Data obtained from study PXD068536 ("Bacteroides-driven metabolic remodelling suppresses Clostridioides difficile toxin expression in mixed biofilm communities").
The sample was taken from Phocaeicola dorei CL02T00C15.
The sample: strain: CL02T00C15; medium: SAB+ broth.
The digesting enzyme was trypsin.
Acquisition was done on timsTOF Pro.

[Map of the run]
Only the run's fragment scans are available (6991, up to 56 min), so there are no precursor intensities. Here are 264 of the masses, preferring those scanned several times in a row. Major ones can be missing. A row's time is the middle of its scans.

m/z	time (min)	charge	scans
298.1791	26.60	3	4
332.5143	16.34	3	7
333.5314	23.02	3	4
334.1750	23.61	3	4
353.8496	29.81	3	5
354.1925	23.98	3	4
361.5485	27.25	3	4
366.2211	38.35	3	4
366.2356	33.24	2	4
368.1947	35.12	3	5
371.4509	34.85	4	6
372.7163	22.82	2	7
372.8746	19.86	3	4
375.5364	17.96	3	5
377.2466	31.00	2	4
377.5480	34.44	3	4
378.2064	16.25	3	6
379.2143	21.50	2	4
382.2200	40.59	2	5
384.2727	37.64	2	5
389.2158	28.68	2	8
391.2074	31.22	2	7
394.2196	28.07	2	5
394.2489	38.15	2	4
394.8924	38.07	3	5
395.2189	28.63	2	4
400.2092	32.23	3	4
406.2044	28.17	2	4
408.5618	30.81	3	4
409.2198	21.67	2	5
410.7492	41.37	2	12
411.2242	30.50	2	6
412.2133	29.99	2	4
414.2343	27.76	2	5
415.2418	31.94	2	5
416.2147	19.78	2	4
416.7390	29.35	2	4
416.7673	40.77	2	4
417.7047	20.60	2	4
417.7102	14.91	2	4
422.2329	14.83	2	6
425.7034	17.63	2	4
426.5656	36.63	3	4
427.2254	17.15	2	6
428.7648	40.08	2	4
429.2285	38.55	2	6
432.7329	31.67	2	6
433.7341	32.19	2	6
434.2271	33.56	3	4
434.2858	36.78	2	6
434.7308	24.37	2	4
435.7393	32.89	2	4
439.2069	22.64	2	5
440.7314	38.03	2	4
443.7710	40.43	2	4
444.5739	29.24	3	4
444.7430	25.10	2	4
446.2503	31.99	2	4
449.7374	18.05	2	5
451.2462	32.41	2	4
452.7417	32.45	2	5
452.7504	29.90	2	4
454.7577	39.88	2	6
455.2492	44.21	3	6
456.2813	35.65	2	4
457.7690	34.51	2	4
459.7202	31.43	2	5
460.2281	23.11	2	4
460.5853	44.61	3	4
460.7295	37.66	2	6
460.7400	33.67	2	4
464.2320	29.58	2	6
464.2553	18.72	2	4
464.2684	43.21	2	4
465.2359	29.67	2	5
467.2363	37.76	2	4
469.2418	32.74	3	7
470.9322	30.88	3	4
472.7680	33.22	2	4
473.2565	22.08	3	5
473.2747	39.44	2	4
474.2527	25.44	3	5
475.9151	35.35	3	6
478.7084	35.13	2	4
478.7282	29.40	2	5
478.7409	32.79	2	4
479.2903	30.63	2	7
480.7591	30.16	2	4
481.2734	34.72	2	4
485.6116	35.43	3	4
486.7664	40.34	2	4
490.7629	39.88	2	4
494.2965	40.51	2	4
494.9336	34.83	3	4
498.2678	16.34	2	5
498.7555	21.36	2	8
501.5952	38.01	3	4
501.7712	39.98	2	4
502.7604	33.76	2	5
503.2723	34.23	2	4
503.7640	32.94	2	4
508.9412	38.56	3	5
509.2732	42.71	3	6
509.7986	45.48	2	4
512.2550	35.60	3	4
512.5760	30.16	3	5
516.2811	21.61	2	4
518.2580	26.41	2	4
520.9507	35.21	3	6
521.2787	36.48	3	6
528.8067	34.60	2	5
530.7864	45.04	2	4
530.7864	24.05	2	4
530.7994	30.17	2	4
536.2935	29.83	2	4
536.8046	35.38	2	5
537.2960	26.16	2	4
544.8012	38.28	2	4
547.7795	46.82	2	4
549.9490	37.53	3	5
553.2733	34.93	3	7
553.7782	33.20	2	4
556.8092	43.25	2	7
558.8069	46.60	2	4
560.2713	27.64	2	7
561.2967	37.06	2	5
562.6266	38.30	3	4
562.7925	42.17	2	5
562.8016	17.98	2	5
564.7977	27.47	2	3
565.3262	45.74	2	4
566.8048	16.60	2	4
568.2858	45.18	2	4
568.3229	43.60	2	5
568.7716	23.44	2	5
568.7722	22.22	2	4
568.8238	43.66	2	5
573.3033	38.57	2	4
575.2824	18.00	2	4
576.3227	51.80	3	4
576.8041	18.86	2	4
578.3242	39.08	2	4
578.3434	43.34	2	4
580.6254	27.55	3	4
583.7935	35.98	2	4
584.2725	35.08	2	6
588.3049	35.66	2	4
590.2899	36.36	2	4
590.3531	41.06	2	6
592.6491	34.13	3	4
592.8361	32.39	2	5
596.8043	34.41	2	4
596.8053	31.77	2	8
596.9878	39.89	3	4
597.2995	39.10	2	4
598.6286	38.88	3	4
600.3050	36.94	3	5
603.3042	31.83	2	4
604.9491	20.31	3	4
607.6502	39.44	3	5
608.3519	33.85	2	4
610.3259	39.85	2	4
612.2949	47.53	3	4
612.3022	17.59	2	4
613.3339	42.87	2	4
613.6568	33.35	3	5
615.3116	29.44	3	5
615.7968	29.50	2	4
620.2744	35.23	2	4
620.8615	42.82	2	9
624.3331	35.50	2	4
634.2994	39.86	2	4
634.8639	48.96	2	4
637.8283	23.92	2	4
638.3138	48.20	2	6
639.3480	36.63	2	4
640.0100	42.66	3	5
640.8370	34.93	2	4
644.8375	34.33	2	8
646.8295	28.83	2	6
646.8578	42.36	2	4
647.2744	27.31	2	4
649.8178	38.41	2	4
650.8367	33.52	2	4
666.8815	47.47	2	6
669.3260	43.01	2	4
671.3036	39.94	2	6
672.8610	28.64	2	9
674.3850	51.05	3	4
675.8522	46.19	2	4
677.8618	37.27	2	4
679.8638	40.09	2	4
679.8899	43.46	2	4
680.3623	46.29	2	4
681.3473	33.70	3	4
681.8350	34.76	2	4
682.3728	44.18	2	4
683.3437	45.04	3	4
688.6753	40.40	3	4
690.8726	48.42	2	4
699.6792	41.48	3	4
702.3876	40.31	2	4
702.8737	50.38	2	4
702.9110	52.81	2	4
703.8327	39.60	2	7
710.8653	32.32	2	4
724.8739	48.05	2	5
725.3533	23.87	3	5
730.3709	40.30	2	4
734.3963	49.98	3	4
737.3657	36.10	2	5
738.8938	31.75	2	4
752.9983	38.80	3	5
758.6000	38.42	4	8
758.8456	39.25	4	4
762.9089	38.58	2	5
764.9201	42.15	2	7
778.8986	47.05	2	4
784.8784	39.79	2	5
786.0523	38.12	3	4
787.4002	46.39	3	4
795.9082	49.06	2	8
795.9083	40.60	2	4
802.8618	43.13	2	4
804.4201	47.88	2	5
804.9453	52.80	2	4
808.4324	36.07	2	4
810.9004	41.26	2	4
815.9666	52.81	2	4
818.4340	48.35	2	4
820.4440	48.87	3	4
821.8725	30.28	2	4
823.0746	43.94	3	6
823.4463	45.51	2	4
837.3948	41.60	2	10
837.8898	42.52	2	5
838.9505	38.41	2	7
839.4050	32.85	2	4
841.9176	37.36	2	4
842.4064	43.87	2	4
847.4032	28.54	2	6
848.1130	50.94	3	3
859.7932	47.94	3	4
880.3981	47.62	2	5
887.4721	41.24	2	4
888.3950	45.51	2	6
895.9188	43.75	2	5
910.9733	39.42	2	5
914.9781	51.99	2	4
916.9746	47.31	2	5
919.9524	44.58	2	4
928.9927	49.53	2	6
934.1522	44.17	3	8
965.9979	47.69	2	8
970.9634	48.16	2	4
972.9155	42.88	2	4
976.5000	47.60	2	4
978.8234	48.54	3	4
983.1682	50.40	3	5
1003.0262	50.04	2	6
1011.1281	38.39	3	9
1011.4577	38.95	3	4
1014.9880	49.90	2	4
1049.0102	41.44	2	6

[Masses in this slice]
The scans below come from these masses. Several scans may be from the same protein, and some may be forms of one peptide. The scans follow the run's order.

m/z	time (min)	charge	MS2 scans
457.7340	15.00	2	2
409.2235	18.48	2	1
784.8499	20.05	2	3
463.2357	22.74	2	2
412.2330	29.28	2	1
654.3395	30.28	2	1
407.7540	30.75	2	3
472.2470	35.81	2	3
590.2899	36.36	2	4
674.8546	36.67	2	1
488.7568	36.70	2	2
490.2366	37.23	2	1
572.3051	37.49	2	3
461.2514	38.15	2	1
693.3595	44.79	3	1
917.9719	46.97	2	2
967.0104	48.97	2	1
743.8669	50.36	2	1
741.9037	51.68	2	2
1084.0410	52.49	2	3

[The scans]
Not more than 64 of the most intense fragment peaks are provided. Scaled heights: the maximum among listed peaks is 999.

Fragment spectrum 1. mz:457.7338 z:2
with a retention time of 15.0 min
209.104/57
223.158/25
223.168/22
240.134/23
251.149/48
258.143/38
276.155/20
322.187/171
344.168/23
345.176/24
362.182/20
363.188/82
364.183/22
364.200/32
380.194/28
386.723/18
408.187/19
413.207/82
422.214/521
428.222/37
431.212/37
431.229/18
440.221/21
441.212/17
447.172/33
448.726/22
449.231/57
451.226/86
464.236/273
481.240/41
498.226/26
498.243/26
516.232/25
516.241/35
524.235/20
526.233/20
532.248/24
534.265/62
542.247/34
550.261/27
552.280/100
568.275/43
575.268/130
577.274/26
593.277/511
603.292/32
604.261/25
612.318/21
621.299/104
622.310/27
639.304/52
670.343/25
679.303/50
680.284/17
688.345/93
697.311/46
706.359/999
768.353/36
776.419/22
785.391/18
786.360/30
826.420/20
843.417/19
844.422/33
Candidate sequences:
- AHIETSEK: 0.99
From: AhpC/TSA family protein (CE91St7_38540, A0A0K2HN47)
What each peak is:
| m/z | ion |
|---|---|
| 209.104 | b2 |
| 251.149 | internal-HI |
| 258.143 | y2-H2O |
| 276.155 | y2 |
| 322.187 | b3 |
| 345.176 | y3-H2O |
| 362.182 | internal-HIE-H2O |
| 363.188 | y3 |
| 380.194 | internal-HIE |
| 413.207 | y7-H2O^2 |
| 422.214 | y7^2 |
| 431.212 | internal-IETS |
| 447.172 | internal-ETSE |
| 448.726 | precursor-H2O^2 |
| 451.226 | b4 |
| 464.236 | y4 |
| 481.240 | internal-HIET |
| 534.265 | b5-H2O |
| 552.280 | b5 |
| 575.268 | y5-H2O |
| 593.277 | y5 |
| 621.299 | b6-H2O |
| 639.304 | b6 |
| 688.345 | y6-H2O |
| 706.359 | y6 |
| 768.353 | b7 |
| 843.417 | y7 |

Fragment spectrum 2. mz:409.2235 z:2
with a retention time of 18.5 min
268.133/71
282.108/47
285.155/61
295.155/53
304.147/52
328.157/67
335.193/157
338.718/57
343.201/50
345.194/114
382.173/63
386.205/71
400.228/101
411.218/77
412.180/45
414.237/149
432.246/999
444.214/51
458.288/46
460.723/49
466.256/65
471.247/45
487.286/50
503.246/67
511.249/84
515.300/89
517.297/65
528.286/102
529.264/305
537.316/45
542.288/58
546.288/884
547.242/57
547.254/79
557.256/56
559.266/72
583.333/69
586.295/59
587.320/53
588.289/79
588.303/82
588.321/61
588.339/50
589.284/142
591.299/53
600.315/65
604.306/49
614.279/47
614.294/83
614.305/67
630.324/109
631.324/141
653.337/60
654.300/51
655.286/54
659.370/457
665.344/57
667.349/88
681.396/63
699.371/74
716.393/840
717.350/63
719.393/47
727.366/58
Candidate sequences:
- TGINPSTK: 0.99
From: HU family DNA-binding protein (FSA04_01800, A0A5C6K218)
What each peak is:
| m/z | ion |
|---|---|
| 285.155 | internal-GIN |
| 335.193 | y3 |
| 386.205 | b4 |
| 414.237 | y4-H2O |
| 432.246 | y4 |
| 529.264 | y5-NH3 |
| 546.288 | y5 |
| 659.370 | y6 |
| 699.371 | y7-NH3 |
| 716.393 | y7 |

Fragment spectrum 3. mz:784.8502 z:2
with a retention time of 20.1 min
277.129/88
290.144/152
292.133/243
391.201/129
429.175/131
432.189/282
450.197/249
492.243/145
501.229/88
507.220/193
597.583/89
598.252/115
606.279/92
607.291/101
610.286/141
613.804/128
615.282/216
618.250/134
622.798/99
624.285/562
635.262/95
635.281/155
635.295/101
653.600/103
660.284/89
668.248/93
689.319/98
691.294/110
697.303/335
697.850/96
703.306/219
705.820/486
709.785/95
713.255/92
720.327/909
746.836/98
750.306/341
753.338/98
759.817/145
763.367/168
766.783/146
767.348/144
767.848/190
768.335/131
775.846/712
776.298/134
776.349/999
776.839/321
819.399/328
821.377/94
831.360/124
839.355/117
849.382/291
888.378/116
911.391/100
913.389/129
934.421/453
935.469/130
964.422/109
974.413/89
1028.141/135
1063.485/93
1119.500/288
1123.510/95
Candidate sequences:
- GTYQGQDVNNTTDR: 0.99
From: Radical SAM protein (CE91St7_13370, A0A076INK8)
What each peak is:
| m/z | ion |
|---|---|
| 290.144 | y2 |
| 391.201 | y3 |
| 429.175 | internal-QGQD |
| 432.189 | b4-H2O |
| 450.197 | b4 |
| 492.243 | y4 |
| 507.220 | b5 |
| 606.279 | y5 |
| 615.282 | y11-H2O^2 |
| 618.250 | b6-NH3 |
| 624.285 | y11^2 |
| 635.281 | b6 |
| 697.303 | y12-NH3^2 |
| 703.306 | y6-NH3 |
| 705.820 | y12^2 |
| 720.327 | y6 |
| 750.306 | b7 |
| 775.846 | precursor-H2O^2 |
| 776.349 | precursor-NH3^2 |
| 819.399 | y7 |
| 821.377 | a8 |
| 831.360 | b8-H2O |
| 849.382 | b8 |
| 934.421 | y8 |
| 1119.500 | y10 |

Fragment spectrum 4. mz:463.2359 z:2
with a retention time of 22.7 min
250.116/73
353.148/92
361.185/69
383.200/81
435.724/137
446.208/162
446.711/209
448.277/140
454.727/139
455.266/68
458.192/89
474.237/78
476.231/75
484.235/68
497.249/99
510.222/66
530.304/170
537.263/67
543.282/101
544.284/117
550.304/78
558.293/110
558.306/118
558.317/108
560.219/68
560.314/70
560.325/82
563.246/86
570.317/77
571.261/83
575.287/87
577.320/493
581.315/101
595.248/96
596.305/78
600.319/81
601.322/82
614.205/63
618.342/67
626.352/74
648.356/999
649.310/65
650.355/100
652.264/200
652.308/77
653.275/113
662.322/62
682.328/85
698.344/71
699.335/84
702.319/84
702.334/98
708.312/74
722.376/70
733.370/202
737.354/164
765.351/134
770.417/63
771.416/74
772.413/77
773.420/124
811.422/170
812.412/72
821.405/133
Candidate sequences:
- NYAESTIK: 0.98
From: Beta-lactamase-inhibitor-like PepSY-like domain-containing protein (CE91St7_05080, A0A076IZB5)
What each peak is:
| m/z | ion |
|---|---|
| 250.116 | a2 |
| 448.277 | y4 |
| 454.727 | precursor-NH3^2 |
| 577.320 | y5 |
| 648.356 | y6 |
| 811.422 | y7 |

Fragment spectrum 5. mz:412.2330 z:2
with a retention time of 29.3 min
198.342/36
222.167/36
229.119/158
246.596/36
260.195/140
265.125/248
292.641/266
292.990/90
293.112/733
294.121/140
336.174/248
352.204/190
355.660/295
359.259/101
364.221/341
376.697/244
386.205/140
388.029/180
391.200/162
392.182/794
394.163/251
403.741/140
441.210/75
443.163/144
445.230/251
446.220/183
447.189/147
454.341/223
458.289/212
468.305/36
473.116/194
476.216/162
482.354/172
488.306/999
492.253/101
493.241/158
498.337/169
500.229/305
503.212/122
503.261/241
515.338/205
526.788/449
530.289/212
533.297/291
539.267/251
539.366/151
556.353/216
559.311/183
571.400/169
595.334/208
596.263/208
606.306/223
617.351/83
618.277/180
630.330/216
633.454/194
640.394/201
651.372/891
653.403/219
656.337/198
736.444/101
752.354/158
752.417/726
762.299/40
Candidate sequences:
- ATYEVLK: 0.99
From: 3'-5' exonuclease (CE91St7_32860, A0A076J7G2)
What each peak is:
| m/z | ion |
|---|---|
| 260.195 | y2 |
| 359.259 | y3 |
| 392.182 | internal-YEV |
| 447.189 | b4-H2O |
| 488.306 | y4 |
| 651.372 | y5 |
| 752.417 | y6 |

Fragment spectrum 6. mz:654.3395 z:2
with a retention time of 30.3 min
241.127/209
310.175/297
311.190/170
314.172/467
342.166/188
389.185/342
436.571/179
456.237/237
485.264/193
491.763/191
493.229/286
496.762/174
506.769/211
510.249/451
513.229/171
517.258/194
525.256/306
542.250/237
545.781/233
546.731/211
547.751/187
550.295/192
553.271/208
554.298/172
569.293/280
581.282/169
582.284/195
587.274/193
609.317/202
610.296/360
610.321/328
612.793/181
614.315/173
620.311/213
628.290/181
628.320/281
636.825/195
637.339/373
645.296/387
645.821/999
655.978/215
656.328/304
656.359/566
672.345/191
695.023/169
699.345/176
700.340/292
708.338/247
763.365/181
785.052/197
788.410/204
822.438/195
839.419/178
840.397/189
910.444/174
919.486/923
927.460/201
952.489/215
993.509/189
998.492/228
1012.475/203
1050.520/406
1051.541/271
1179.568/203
Candidate sequences:
- KEMPNVVEAYK: 0.99
From: AhpC/TSA family protein (CE91St7_38540, A0A0K2HN47)
What each peak is:
| m/z | ion |
|---|---|
| 310.175 | y2 |
| 389.185 | b3 |
| 493.229 | y4-NH3 |
| 510.249 | y4 |
| 517.258 | y9-NH3^2 |
| 581.282 | b10^2 |
| 609.317 | y5 |
| 610.321 | internal-PNVVEA |
| 645.821 | precursor-NH3^2 |
| 699.345 | b6 |
| 822.438 | y7 |
| 910.444 | b8-NH3 |
| 919.486 | y8 |
| 927.460 | b8 |
| 998.492 | b9 |
| 1050.520 | y9 |
| 1179.568 | y10 |

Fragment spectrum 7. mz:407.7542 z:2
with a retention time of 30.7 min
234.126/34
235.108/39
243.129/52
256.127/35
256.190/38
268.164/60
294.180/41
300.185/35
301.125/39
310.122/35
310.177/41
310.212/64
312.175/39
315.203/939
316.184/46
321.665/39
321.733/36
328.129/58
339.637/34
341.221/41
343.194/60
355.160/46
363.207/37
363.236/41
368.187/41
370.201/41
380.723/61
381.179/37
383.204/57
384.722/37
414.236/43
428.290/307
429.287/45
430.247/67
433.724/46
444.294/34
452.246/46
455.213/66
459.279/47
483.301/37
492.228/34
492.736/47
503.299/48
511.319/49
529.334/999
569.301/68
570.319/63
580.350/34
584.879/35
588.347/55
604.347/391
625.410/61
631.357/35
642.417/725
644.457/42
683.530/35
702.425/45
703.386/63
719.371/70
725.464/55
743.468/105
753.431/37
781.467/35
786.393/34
Candidate sequences:
- ATITIPAK: 0.99
From: HU family DNA-binding protein (FSA04_01800, A0A5C6K218)
What each peak is:
| m/z | ion |
|---|---|
| 268.164 | b3-H2O |
| 315.203 | y3 |
| 316.184 | internal-TIT |
| 363.236 | y7-H2O^2 |
| 428.290 | y4 |
| 511.319 | y5-H2O |
| 529.334 | y5 |
| 642.417 | y6 |
| 725.464 | y7-H2O |
| 743.468 | y7 |

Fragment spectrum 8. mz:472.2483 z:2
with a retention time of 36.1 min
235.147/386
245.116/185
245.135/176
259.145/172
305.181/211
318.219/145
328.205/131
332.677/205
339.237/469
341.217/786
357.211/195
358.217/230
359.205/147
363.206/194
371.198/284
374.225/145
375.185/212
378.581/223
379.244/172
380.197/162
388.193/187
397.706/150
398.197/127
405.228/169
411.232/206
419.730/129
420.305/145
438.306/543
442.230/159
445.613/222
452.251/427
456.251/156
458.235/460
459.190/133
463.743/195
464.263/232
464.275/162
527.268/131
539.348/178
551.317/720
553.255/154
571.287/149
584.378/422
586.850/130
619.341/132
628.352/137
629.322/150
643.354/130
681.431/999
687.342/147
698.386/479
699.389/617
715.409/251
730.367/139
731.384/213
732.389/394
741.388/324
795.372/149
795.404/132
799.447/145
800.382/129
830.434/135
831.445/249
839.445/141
Candidate sequences:
- SGTFVFTGK: 0.99
From: AhpC/TSA family protein (CE91St7_38540, A0A0K2HN47)
What each peak is:
| m/z | ion |
|---|---|
| 305.181 | y3 |
| 419.730 | y8-H2O^2 |
| 452.251 | y4 |
| 551.317 | y5 |
| 698.386 | y6 |

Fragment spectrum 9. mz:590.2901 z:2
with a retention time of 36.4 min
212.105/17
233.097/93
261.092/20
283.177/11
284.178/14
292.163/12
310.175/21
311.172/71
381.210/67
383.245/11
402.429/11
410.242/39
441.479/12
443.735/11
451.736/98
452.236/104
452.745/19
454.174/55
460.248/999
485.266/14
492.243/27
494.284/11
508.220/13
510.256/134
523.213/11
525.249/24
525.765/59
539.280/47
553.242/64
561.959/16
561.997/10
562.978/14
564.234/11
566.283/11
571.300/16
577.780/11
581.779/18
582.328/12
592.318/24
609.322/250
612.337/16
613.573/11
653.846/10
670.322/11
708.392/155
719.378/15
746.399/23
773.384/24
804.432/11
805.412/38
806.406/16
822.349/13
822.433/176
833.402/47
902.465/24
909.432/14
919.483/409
Compared with scan 6, this peptide measures about 128.10 Da lighter. The peaks in common include that scan's y2, y4, y5, y7 and y8. Moved by the same mass: scan 6's b3 to 261.092 (b2 here).
Candidate sequences:
- EMPNVVEAYK: 0.99
From: AhpC/TSA family protein (CE91St7_38540, A0A0K2HN47)
What each peak is:
| m/z | ion |
|---|---|
| 233.097 | a2 |
| 261.092 | b2 |
| 292.163 | y2-H2O |
| 310.175 | y2 |
| 311.172 | internal-PNV |
| 381.210 | y3 |
| 451.736 | y8-NH3^2 |
| 452.236 | y8-NH3^2 13C |
| 454.174 | b4-H2O |
| 460.248 | y8^2 |
| 492.243 | y4-H2O |
| 510.256 | y4 |
| 525.765 | y9^2 |
| 539.280 | internal-PNVVE |
| 553.242 | b5-H2O |
| 581.779 | precursor-NH3^2 |
| 609.322 | y5 |
| 670.322 | b6 |
| 708.392 | y6 |
| 804.432 | y7-H2O |
| 805.412 | y7-NH3 |
| 822.433 | y7 |
| 902.465 | y8-NH3 |
| 919.483 | y8 |

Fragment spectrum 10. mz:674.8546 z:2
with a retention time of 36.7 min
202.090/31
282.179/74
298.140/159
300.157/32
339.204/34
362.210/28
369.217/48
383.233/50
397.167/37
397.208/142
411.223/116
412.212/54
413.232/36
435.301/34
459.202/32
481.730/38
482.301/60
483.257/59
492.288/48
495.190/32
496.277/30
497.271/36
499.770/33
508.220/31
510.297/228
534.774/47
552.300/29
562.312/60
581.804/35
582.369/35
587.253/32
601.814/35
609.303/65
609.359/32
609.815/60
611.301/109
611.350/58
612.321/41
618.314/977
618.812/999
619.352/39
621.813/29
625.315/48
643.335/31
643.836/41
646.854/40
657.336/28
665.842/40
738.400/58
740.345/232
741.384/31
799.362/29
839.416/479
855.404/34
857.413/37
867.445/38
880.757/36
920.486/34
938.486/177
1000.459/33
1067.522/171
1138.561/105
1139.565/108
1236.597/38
Candidate sequences:
- LPAEVVEETYAK: 0.99
From: Adenine phosphoribosyltransferase (apt, A0A5C6LHI2)
What each peak is:
| m/z | ion |
|---|---|
| 282.179 | b3 |
| 298.140 | internal-PAE |
| 300.157 | internal-AEV |
| 397.208 | internal-PAEV |
| 411.223 | b4 |
| 492.288 | b5-H2O |
| 496.277 | internal-PAEVV |
| 510.297 | b5 |
| 609.303 | y11-H2O^2 |
| 609.359 | b6 |
| 611.301 | y5 |
| 618.314 | y11^2 |
| 618.812 | y11^2 13C |
| 625.315 | internal-PAEVVE |
| 665.842 | precursor-H2O^2 |
| 738.400 | b7 |
| 740.345 | y6 |
| 839.416 | y7 |
| 867.445 | b8 |
| 938.486 | y8 |
| 1067.522 | y9 |
| 1138.561 | y10 |
| 1139.565 | y10 13C |

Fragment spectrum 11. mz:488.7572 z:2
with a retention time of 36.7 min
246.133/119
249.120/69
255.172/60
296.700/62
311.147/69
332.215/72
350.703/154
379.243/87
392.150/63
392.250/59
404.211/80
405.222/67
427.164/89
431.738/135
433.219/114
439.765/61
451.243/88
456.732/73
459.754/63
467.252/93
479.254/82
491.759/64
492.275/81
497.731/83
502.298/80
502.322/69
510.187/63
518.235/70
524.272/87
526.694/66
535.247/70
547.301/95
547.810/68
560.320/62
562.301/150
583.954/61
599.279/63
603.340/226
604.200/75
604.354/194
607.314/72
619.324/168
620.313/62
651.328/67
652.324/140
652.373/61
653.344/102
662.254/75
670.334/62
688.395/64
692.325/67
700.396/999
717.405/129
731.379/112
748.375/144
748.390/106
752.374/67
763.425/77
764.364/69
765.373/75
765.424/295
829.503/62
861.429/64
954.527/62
Candidate sequences:
- FEPTVDLR: 0.90
From: Bacterodales T6SS protein TssB (RVH45_22500, A0AAE4LYY0)
What each peak is:
| m/z | ion |
|---|---|
| 249.120 | a2 |
| 350.703 | y6^2 |
| 502.298 | y4 |
| 603.340 | y5 |
| 700.396 | y6 |

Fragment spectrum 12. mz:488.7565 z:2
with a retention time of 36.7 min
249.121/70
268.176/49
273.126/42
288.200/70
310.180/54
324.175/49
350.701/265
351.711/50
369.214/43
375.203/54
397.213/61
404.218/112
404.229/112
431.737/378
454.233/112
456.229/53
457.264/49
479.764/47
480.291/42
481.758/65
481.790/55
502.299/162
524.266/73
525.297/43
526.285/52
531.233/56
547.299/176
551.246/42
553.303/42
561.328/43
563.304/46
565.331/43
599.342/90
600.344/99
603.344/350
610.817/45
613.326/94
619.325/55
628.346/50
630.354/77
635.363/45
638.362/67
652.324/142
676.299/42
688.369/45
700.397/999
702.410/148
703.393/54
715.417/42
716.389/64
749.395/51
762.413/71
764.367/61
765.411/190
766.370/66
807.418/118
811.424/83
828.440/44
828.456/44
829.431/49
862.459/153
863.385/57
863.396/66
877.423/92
Same precursor as scan 11 and at about the same time. Recurring here: that scan's y4, y5, y6 and y6^2.
Candidate sequences:
- FEPTVDLR: 0.99
From: Bacterodales T6SS protein TssB (RVH45_22500, A0AAE4LYY0)
What each peak is:
| m/z | ion |
|---|---|
| 249.121 | a2 |
| 288.200 | y2 |
| 350.701 | y6^2 |
| 502.299 | y4 |
| 526.285 | internal-PTVDL |
| 603.344 | y5 |
| 700.397 | y6 |
| 811.424 | y7-H2O |
| 829.431 | y7 |

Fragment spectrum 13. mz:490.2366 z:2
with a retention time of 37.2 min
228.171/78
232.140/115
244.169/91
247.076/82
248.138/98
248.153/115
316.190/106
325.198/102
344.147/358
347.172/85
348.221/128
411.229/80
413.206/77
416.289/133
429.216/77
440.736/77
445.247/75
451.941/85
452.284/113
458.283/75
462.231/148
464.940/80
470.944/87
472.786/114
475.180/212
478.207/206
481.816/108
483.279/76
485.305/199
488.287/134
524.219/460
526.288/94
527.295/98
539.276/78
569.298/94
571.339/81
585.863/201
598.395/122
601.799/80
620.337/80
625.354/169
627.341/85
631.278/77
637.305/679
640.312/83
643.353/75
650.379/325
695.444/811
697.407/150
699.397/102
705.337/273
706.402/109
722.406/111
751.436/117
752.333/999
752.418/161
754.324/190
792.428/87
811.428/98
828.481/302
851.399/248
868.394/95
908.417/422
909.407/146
Candidate sequences:
- AGVDIDMMK: 0.99
From: 3'-5' exonuclease (CE91St7_32860, A0A076J7G2)
What each peak is:
| m/z | ion |
|---|---|
| 344.147 | internal-DID |
| 524.219 | y4 |
| 637.305 | y5 |
| 752.333 | y6 |
| 851.399 | y7 |
| 908.417 | y8 |

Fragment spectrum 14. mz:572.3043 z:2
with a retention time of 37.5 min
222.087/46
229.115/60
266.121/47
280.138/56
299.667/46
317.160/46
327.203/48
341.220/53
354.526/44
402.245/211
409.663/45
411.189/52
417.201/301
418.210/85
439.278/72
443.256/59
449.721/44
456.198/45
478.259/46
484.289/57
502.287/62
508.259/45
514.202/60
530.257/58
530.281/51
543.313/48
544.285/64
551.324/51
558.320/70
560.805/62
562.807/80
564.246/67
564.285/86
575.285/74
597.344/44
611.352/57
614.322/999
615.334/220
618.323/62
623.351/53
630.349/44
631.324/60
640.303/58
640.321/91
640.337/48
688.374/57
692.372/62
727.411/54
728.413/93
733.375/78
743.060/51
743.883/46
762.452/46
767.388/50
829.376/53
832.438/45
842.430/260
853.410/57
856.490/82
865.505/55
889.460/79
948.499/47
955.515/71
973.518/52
Candidate sequences:
- TSLDIPDVQR: 0.99
From: Periplasmic beta-glucosidase (bglX, A0AB35C751)
What each peak is:
| m/z | ion |
|---|---|
| 402.245 | y3 |
| 417.201 | b4 |
| 478.259 | y8^2 |
| 502.287 | a5 |
| 530.281 | b5 |
| 614.322 | y5 |
| 727.411 | y6 |
| 842.430 | y7 |
| 955.515 | y8 |

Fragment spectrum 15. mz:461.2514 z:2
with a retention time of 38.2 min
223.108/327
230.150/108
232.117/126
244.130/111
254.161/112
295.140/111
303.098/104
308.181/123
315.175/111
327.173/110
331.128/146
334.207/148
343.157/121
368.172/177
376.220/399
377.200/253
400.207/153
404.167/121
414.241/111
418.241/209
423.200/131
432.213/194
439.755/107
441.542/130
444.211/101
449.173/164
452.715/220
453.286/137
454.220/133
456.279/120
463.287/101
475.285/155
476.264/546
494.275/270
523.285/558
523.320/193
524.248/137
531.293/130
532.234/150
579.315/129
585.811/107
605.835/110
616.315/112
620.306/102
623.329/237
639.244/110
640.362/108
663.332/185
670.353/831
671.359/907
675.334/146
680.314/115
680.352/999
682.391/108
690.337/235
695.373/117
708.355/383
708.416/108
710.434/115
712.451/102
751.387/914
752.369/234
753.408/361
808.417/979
Candidate sequences:
- LGAGFVMAR: 0.99
From: Adenine phosphoribosyltransferase (apt, A0A5C6LHI2)
What each peak is:
| m/z | ion |
|---|---|
| 377.200 | y3 |
| 476.264 | y4 |
| 623.329 | y5 |
| 663.332 | y6-NH3 |
| 680.352 | y6 |
| 751.387 | y7 |
| 808.417 | y8 |

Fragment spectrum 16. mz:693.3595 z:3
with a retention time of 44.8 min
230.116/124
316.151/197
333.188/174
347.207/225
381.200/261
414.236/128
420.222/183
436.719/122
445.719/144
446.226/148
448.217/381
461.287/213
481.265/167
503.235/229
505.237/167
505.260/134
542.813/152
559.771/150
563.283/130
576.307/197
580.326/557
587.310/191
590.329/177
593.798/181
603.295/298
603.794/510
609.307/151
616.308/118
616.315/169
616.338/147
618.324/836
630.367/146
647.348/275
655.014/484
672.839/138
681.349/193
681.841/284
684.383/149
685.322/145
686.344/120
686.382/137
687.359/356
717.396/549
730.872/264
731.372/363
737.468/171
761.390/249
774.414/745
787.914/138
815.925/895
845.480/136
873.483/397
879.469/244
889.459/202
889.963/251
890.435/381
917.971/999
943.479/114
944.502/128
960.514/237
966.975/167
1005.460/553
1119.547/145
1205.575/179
Candidate sequences:
- DKGFGIVGVSLDENADKWK: 0.99
From: AhpC/TSA family protein (CE91St7_38540, A0A0K2HN47)
What each peak is:
| m/z | ion |
|---|---|
| 316.151 | internal-SLD |
| 333.188 | y2 |
| 381.200 | y6^2 |
| 420.222 | a4 |
| 436.719 | y7-H2O^2 |
| 445.719 | y7^2 |
| 446.226 | y7^2 13C |
| 448.217 | b4 |
| 461.287 | y3 |
| 503.235 | y8^2 |
| 505.237 | b5 |
| 559.771 | y9^2 |
| 576.307 | y4 |
| 590.329 | a6 |
| 603.295 | y10^2 |
| 618.324 | b6 |
| 647.348 | y5 |
| 655.014 | y18^3 |
| 681.349 | y12^2 |
| 687.359 | precursor-H2O^3 |
| 717.396 | b7 |
| 730.872 | y13^2 |
| 731.372 | y13^2 13C |
| 761.390 | y6 |
| 774.414 | b8 |
| 815.925 | y15^2 |
| 873.483 | b9 |
| 889.459 | y16^2 |
| 889.963 | y16^2 13C |
| 890.435 | y7 |
| 917.971 | y17^2 |
| 943.479 | b10-NH3 |
| 960.514 | b10 |
| 1005.460 | y8 |
| 1205.575 | y10 |

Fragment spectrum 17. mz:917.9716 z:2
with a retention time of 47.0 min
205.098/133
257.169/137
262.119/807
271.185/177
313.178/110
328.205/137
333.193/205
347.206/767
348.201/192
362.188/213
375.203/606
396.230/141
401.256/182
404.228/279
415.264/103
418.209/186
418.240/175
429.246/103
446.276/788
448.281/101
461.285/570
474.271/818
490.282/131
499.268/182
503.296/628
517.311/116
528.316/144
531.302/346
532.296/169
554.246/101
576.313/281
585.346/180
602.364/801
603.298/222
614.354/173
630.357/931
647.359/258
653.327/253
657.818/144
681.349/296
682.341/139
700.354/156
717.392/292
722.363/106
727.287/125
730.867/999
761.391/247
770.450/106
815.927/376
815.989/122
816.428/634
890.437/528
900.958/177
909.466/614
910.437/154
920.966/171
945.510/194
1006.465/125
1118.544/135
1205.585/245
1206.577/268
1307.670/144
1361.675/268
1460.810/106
Compared with scan 16, this peptide measures about 243.13 Da lighter. The peaks in common include scan 16's y5, y6, y7, y10, y10^2, y12^2, y13^2 and y15^2. Shifted by that mass: that scan's b6 to 375.203 (b4 here), b7 to 474.271 (b5 here), b9 to 630.357 (b7 here), b10 to 717.392 (b8 here).
Candidate sequences:
- GFGIVGVSLDENADKWK: 0.99
From: AhpC/TSA family protein (CE91St7_38540, A0A0K2HN47)
What each peak is:
| m/z | ion |
|---|---|
| 205.098 | b2 |
| 262.119 | b3 |
| 333.193 | y2 |
| 347.206 | a4 |
| 375.203 | b4 |
| 446.276 | a5 |
| 461.285 | y3 |
| 474.271 | b5 |
| 503.296 | a6 |
| 531.302 | b6 |
| 576.313 | y4 |
| 602.364 | a7 |
| 603.298 | y10^2 |
| 630.357 | b7 |
| 647.359 | y5 |
| 681.349 | y12^2 |
| 717.392 | b8 |
| 722.363 | y13-NH3^2 |
| 730.867 | y13^2 |
| 761.391 | y6 |
| 815.927 | y15^2 |
| 816.428 | y15^2 13C |
| 890.437 | y7 |
| 909.466 | precursor-NH3^2 |
| 945.510 | b10 |
| 1118.544 | y9 |
| 1205.585 | y10 |
| 1361.675 | y12 |

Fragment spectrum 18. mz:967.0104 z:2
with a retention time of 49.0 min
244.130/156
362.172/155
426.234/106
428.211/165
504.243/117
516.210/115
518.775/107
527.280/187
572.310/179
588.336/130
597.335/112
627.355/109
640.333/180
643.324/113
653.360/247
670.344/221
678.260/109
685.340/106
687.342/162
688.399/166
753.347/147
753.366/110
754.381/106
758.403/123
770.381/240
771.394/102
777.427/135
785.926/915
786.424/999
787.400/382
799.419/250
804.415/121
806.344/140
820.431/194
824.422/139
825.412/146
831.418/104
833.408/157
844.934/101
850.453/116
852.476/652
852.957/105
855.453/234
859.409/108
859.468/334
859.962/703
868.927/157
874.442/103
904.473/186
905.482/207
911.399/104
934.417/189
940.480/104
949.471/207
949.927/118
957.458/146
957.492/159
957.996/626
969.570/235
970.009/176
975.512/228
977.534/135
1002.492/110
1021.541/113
Candidate sequences: no peptide assigned
Several fragments fit a peptide of similar m/z: VDFPLNTGLASENLNLSK/2 at m/z 966.51, with b3 362.172, b5 572.310, y6 688.399, b7 787.400, y8 904.473, y9 975.512

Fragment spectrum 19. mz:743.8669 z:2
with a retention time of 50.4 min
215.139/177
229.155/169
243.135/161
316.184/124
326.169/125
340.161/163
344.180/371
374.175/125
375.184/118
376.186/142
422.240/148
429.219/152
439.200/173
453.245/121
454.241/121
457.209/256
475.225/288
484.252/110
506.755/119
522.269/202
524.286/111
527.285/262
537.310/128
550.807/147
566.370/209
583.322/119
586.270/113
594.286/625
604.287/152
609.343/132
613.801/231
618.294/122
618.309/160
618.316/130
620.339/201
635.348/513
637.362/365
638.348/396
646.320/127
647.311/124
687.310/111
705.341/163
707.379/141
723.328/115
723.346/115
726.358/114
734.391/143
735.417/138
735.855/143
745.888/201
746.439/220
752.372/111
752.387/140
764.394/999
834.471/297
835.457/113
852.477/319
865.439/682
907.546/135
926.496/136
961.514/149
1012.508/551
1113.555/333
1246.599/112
Candidate sequences:
- EIMTFTGLGDFGAK: 0.99
From: Bacterodales T6SS protein TssB (RVH45_22500, A0AAE4LYY0)
What each peak is:
| m/z | ion |
|---|---|
| 215.139 | a2 |
| 243.135 | b2 |
| 374.175 | b3 |
| 422.240 | y4 |
| 457.209 | b4-H2O |
| 475.225 | b4 |
| 506.755 | y10^2 |
| 594.286 | y6 |
| 604.287 | b5-H2O |
| 613.801 | y12-H2O^2 |
| 705.341 | b6-H2O |
| 707.379 | y7 |
| 723.346 | b6 |
| 764.394 | y8 |
| 865.439 | y9 |
| 1012.508 | y10 |
| 1113.555 | y11 |

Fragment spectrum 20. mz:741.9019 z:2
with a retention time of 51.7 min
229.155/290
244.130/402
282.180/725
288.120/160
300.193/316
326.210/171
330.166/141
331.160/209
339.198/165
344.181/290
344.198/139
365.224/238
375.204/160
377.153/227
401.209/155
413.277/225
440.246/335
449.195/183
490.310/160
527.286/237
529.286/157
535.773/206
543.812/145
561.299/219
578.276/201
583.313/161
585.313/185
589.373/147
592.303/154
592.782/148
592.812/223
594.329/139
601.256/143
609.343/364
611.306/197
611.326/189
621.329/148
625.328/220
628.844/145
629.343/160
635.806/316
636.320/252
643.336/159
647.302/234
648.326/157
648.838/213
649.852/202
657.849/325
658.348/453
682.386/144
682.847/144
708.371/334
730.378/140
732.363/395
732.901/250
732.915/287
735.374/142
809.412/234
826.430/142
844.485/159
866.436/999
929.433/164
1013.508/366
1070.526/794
Candidate sequences:
- VSLIGFGTFSVAER: 0.99
From: HU family DNA-binding protein (FSA04_01800, A0A5C6K218)
What each peak is:
| m/z | ion |
|---|---|
| 282.180 | b3-H2O |
| 300.193 | b3 |
| 375.204 | y3 |
| 413.277 | b4 |
| 535.773 | y10^2 |
| 561.299 | y5 |
| 583.313 | y11-H2O^2 |
| 592.303 | y11^2 |
| 708.371 | y6 |
| 732.901 | precursor-H2O^2 |
| 809.412 | y7 |
| 866.436 | y8 |
| 1013.508 | y9 |
| 1070.526 | y10 |

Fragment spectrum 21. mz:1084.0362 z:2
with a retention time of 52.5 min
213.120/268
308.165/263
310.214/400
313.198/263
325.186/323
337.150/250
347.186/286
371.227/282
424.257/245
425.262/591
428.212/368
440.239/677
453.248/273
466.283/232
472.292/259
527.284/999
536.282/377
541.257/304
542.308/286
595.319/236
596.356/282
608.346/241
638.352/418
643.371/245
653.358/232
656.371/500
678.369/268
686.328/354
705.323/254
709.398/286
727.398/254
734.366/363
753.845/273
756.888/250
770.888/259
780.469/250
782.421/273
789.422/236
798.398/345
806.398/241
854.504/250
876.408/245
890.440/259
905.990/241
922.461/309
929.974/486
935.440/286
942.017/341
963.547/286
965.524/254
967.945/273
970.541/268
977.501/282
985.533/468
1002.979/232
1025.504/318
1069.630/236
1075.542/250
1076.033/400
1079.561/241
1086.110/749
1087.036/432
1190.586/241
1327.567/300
Candidate sequences:
- NPIVFFDLETTGTNINTDR: 0.60
- other: 0.40
From: 3'-5' exonuclease (CE91St7_32860, A0A076J7G2), if the peptide is right
What each peak is:
| m/z | ion |
|---|---|
| 308.165 | b3-NH3 |
| 325.186 | b3 |
| 424.257 | b4 |
| 890.440 | y8 |
| 1075.542 | b9 |

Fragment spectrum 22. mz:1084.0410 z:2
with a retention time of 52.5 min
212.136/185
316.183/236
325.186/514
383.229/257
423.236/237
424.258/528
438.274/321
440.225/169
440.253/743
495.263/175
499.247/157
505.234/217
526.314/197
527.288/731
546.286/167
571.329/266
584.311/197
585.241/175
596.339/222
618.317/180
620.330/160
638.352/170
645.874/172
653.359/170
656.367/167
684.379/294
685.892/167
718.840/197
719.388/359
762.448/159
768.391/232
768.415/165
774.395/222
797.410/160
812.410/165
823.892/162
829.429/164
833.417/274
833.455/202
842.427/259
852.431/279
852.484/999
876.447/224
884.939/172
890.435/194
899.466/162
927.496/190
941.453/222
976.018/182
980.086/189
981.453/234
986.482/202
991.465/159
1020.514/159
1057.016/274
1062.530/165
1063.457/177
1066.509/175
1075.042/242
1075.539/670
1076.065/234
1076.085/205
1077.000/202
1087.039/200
Candidate sequences:
- NPIVFFDLETTGTNINTDR: 0.99
From: 3'-5' exonuclease (CE91St7_32860, A0A076J7G2)
What each peak is:
| m/z | ion |
|---|---|
| 325.186 | b3 |
| 424.258 | b4 |
| 505.234 | y4 |
| 571.329 | b5 |
| 618.317 | y5 |
| 833.417 | b7 |
| 890.435 | y8 |
| 991.465 | y9 |
| 1075.042 | precursor-H2O^2 |
| 1075.539 | b9 |

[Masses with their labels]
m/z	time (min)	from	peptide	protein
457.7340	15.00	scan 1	AHIETSEK	AhpC/TSA family protein (A0A0K2HN47)
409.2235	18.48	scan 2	TGINPSTK	HU family DNA-binding protein (A0A5C6K218)
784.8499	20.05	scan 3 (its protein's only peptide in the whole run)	GTYQGQDVNNTTDR	Radical SAM protein (A0A076INK8) (rests on one peptide)
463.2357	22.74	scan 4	NYAESTIK	Beta-lactamase-inhibitor-like PepSY-like domain-containing protein (A0A076IZB5)
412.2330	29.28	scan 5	ATYEVLK	3'-5' exonuclease (A0A076J7G2)
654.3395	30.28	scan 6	KEMPNVVEAYK	AhpC/TSA family protein (A0A0K2HN47)
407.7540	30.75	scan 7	ATITIPAK	HU family DNA-binding protein (A0A5C6K218)
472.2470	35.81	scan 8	SGTFVFTGK	AhpC/TSA family protein (A0A0K2HN47)
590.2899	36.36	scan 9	EMPNVVEAYK	AhpC/TSA family protein (A0A0K2HN47)
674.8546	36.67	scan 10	LPAEVVEETYAK	apt
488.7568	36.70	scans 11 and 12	FEPTVDLR	Bacterodales T6SS protein TssB (A0AAE4LYY0)
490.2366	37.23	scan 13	AGVDIDMMK	3'-5' exonuclease (A0A076J7G2)
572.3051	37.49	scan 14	TSLDIPDVQR	bglX
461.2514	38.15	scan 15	LGAGFVMAR	apt
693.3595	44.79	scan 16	DKGFGIVGVSLDENADKWK	AhpC/TSA family protein (A0A0K2HN47)
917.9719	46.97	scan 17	GFGIVGVSLDENADKWK	AhpC/TSA family protein (A0A0K2HN47)
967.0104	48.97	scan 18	unknown	-
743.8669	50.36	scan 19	EIMTFTGLGDFGAK	Bacterodales T6SS protein TssB (A0AAE4LYY0)
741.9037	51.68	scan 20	VSLIGFGTFSVAER	HU family DNA-binding protein (A0A5C6K218)
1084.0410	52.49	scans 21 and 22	NPIVFFDLETTGTNINTDR	3'-5' exonuclease (A0A076J7G2)

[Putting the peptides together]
- Scans 1, 6, 8, 9, 16 and 17: 6 peptides of AhpC/TSA family protein (CE91St7_38540, A0A0K2HN47). These scans cover residues 59-67, 215-222, 268-278 and 282-300 of its 363 residues.
- Scans 2, 7 and 20: 3 peptides of HU family DNA-binding protein (FSA04_01800, A0A5C6K218). These scans cover residues 42-55 and 59-74 of its 90 residues.
- Scans 5, 13 and 22: 3 peptides of 3'-5' exonuclease (CE91St7_32860, A0A076J7G2). These scans cover residues 7-25, 110-118 and 160-166 of its 258 residues. Scan 21 may belong here too.
- Scans 10 and 15: 2 peptides of Adenine phosphoribosyltransferase (apt, A0A5C6LHI2). These scans cover residues 73-81 and 86-97 of its 174 residues.
- Scans 11, 12 and 19: 2 peptides of Bacterodales T6SS protein TssB (RVH45_22500, A0AAE4LYY0). These scans cover residues 59-66 and 77-90 of its 155 residues.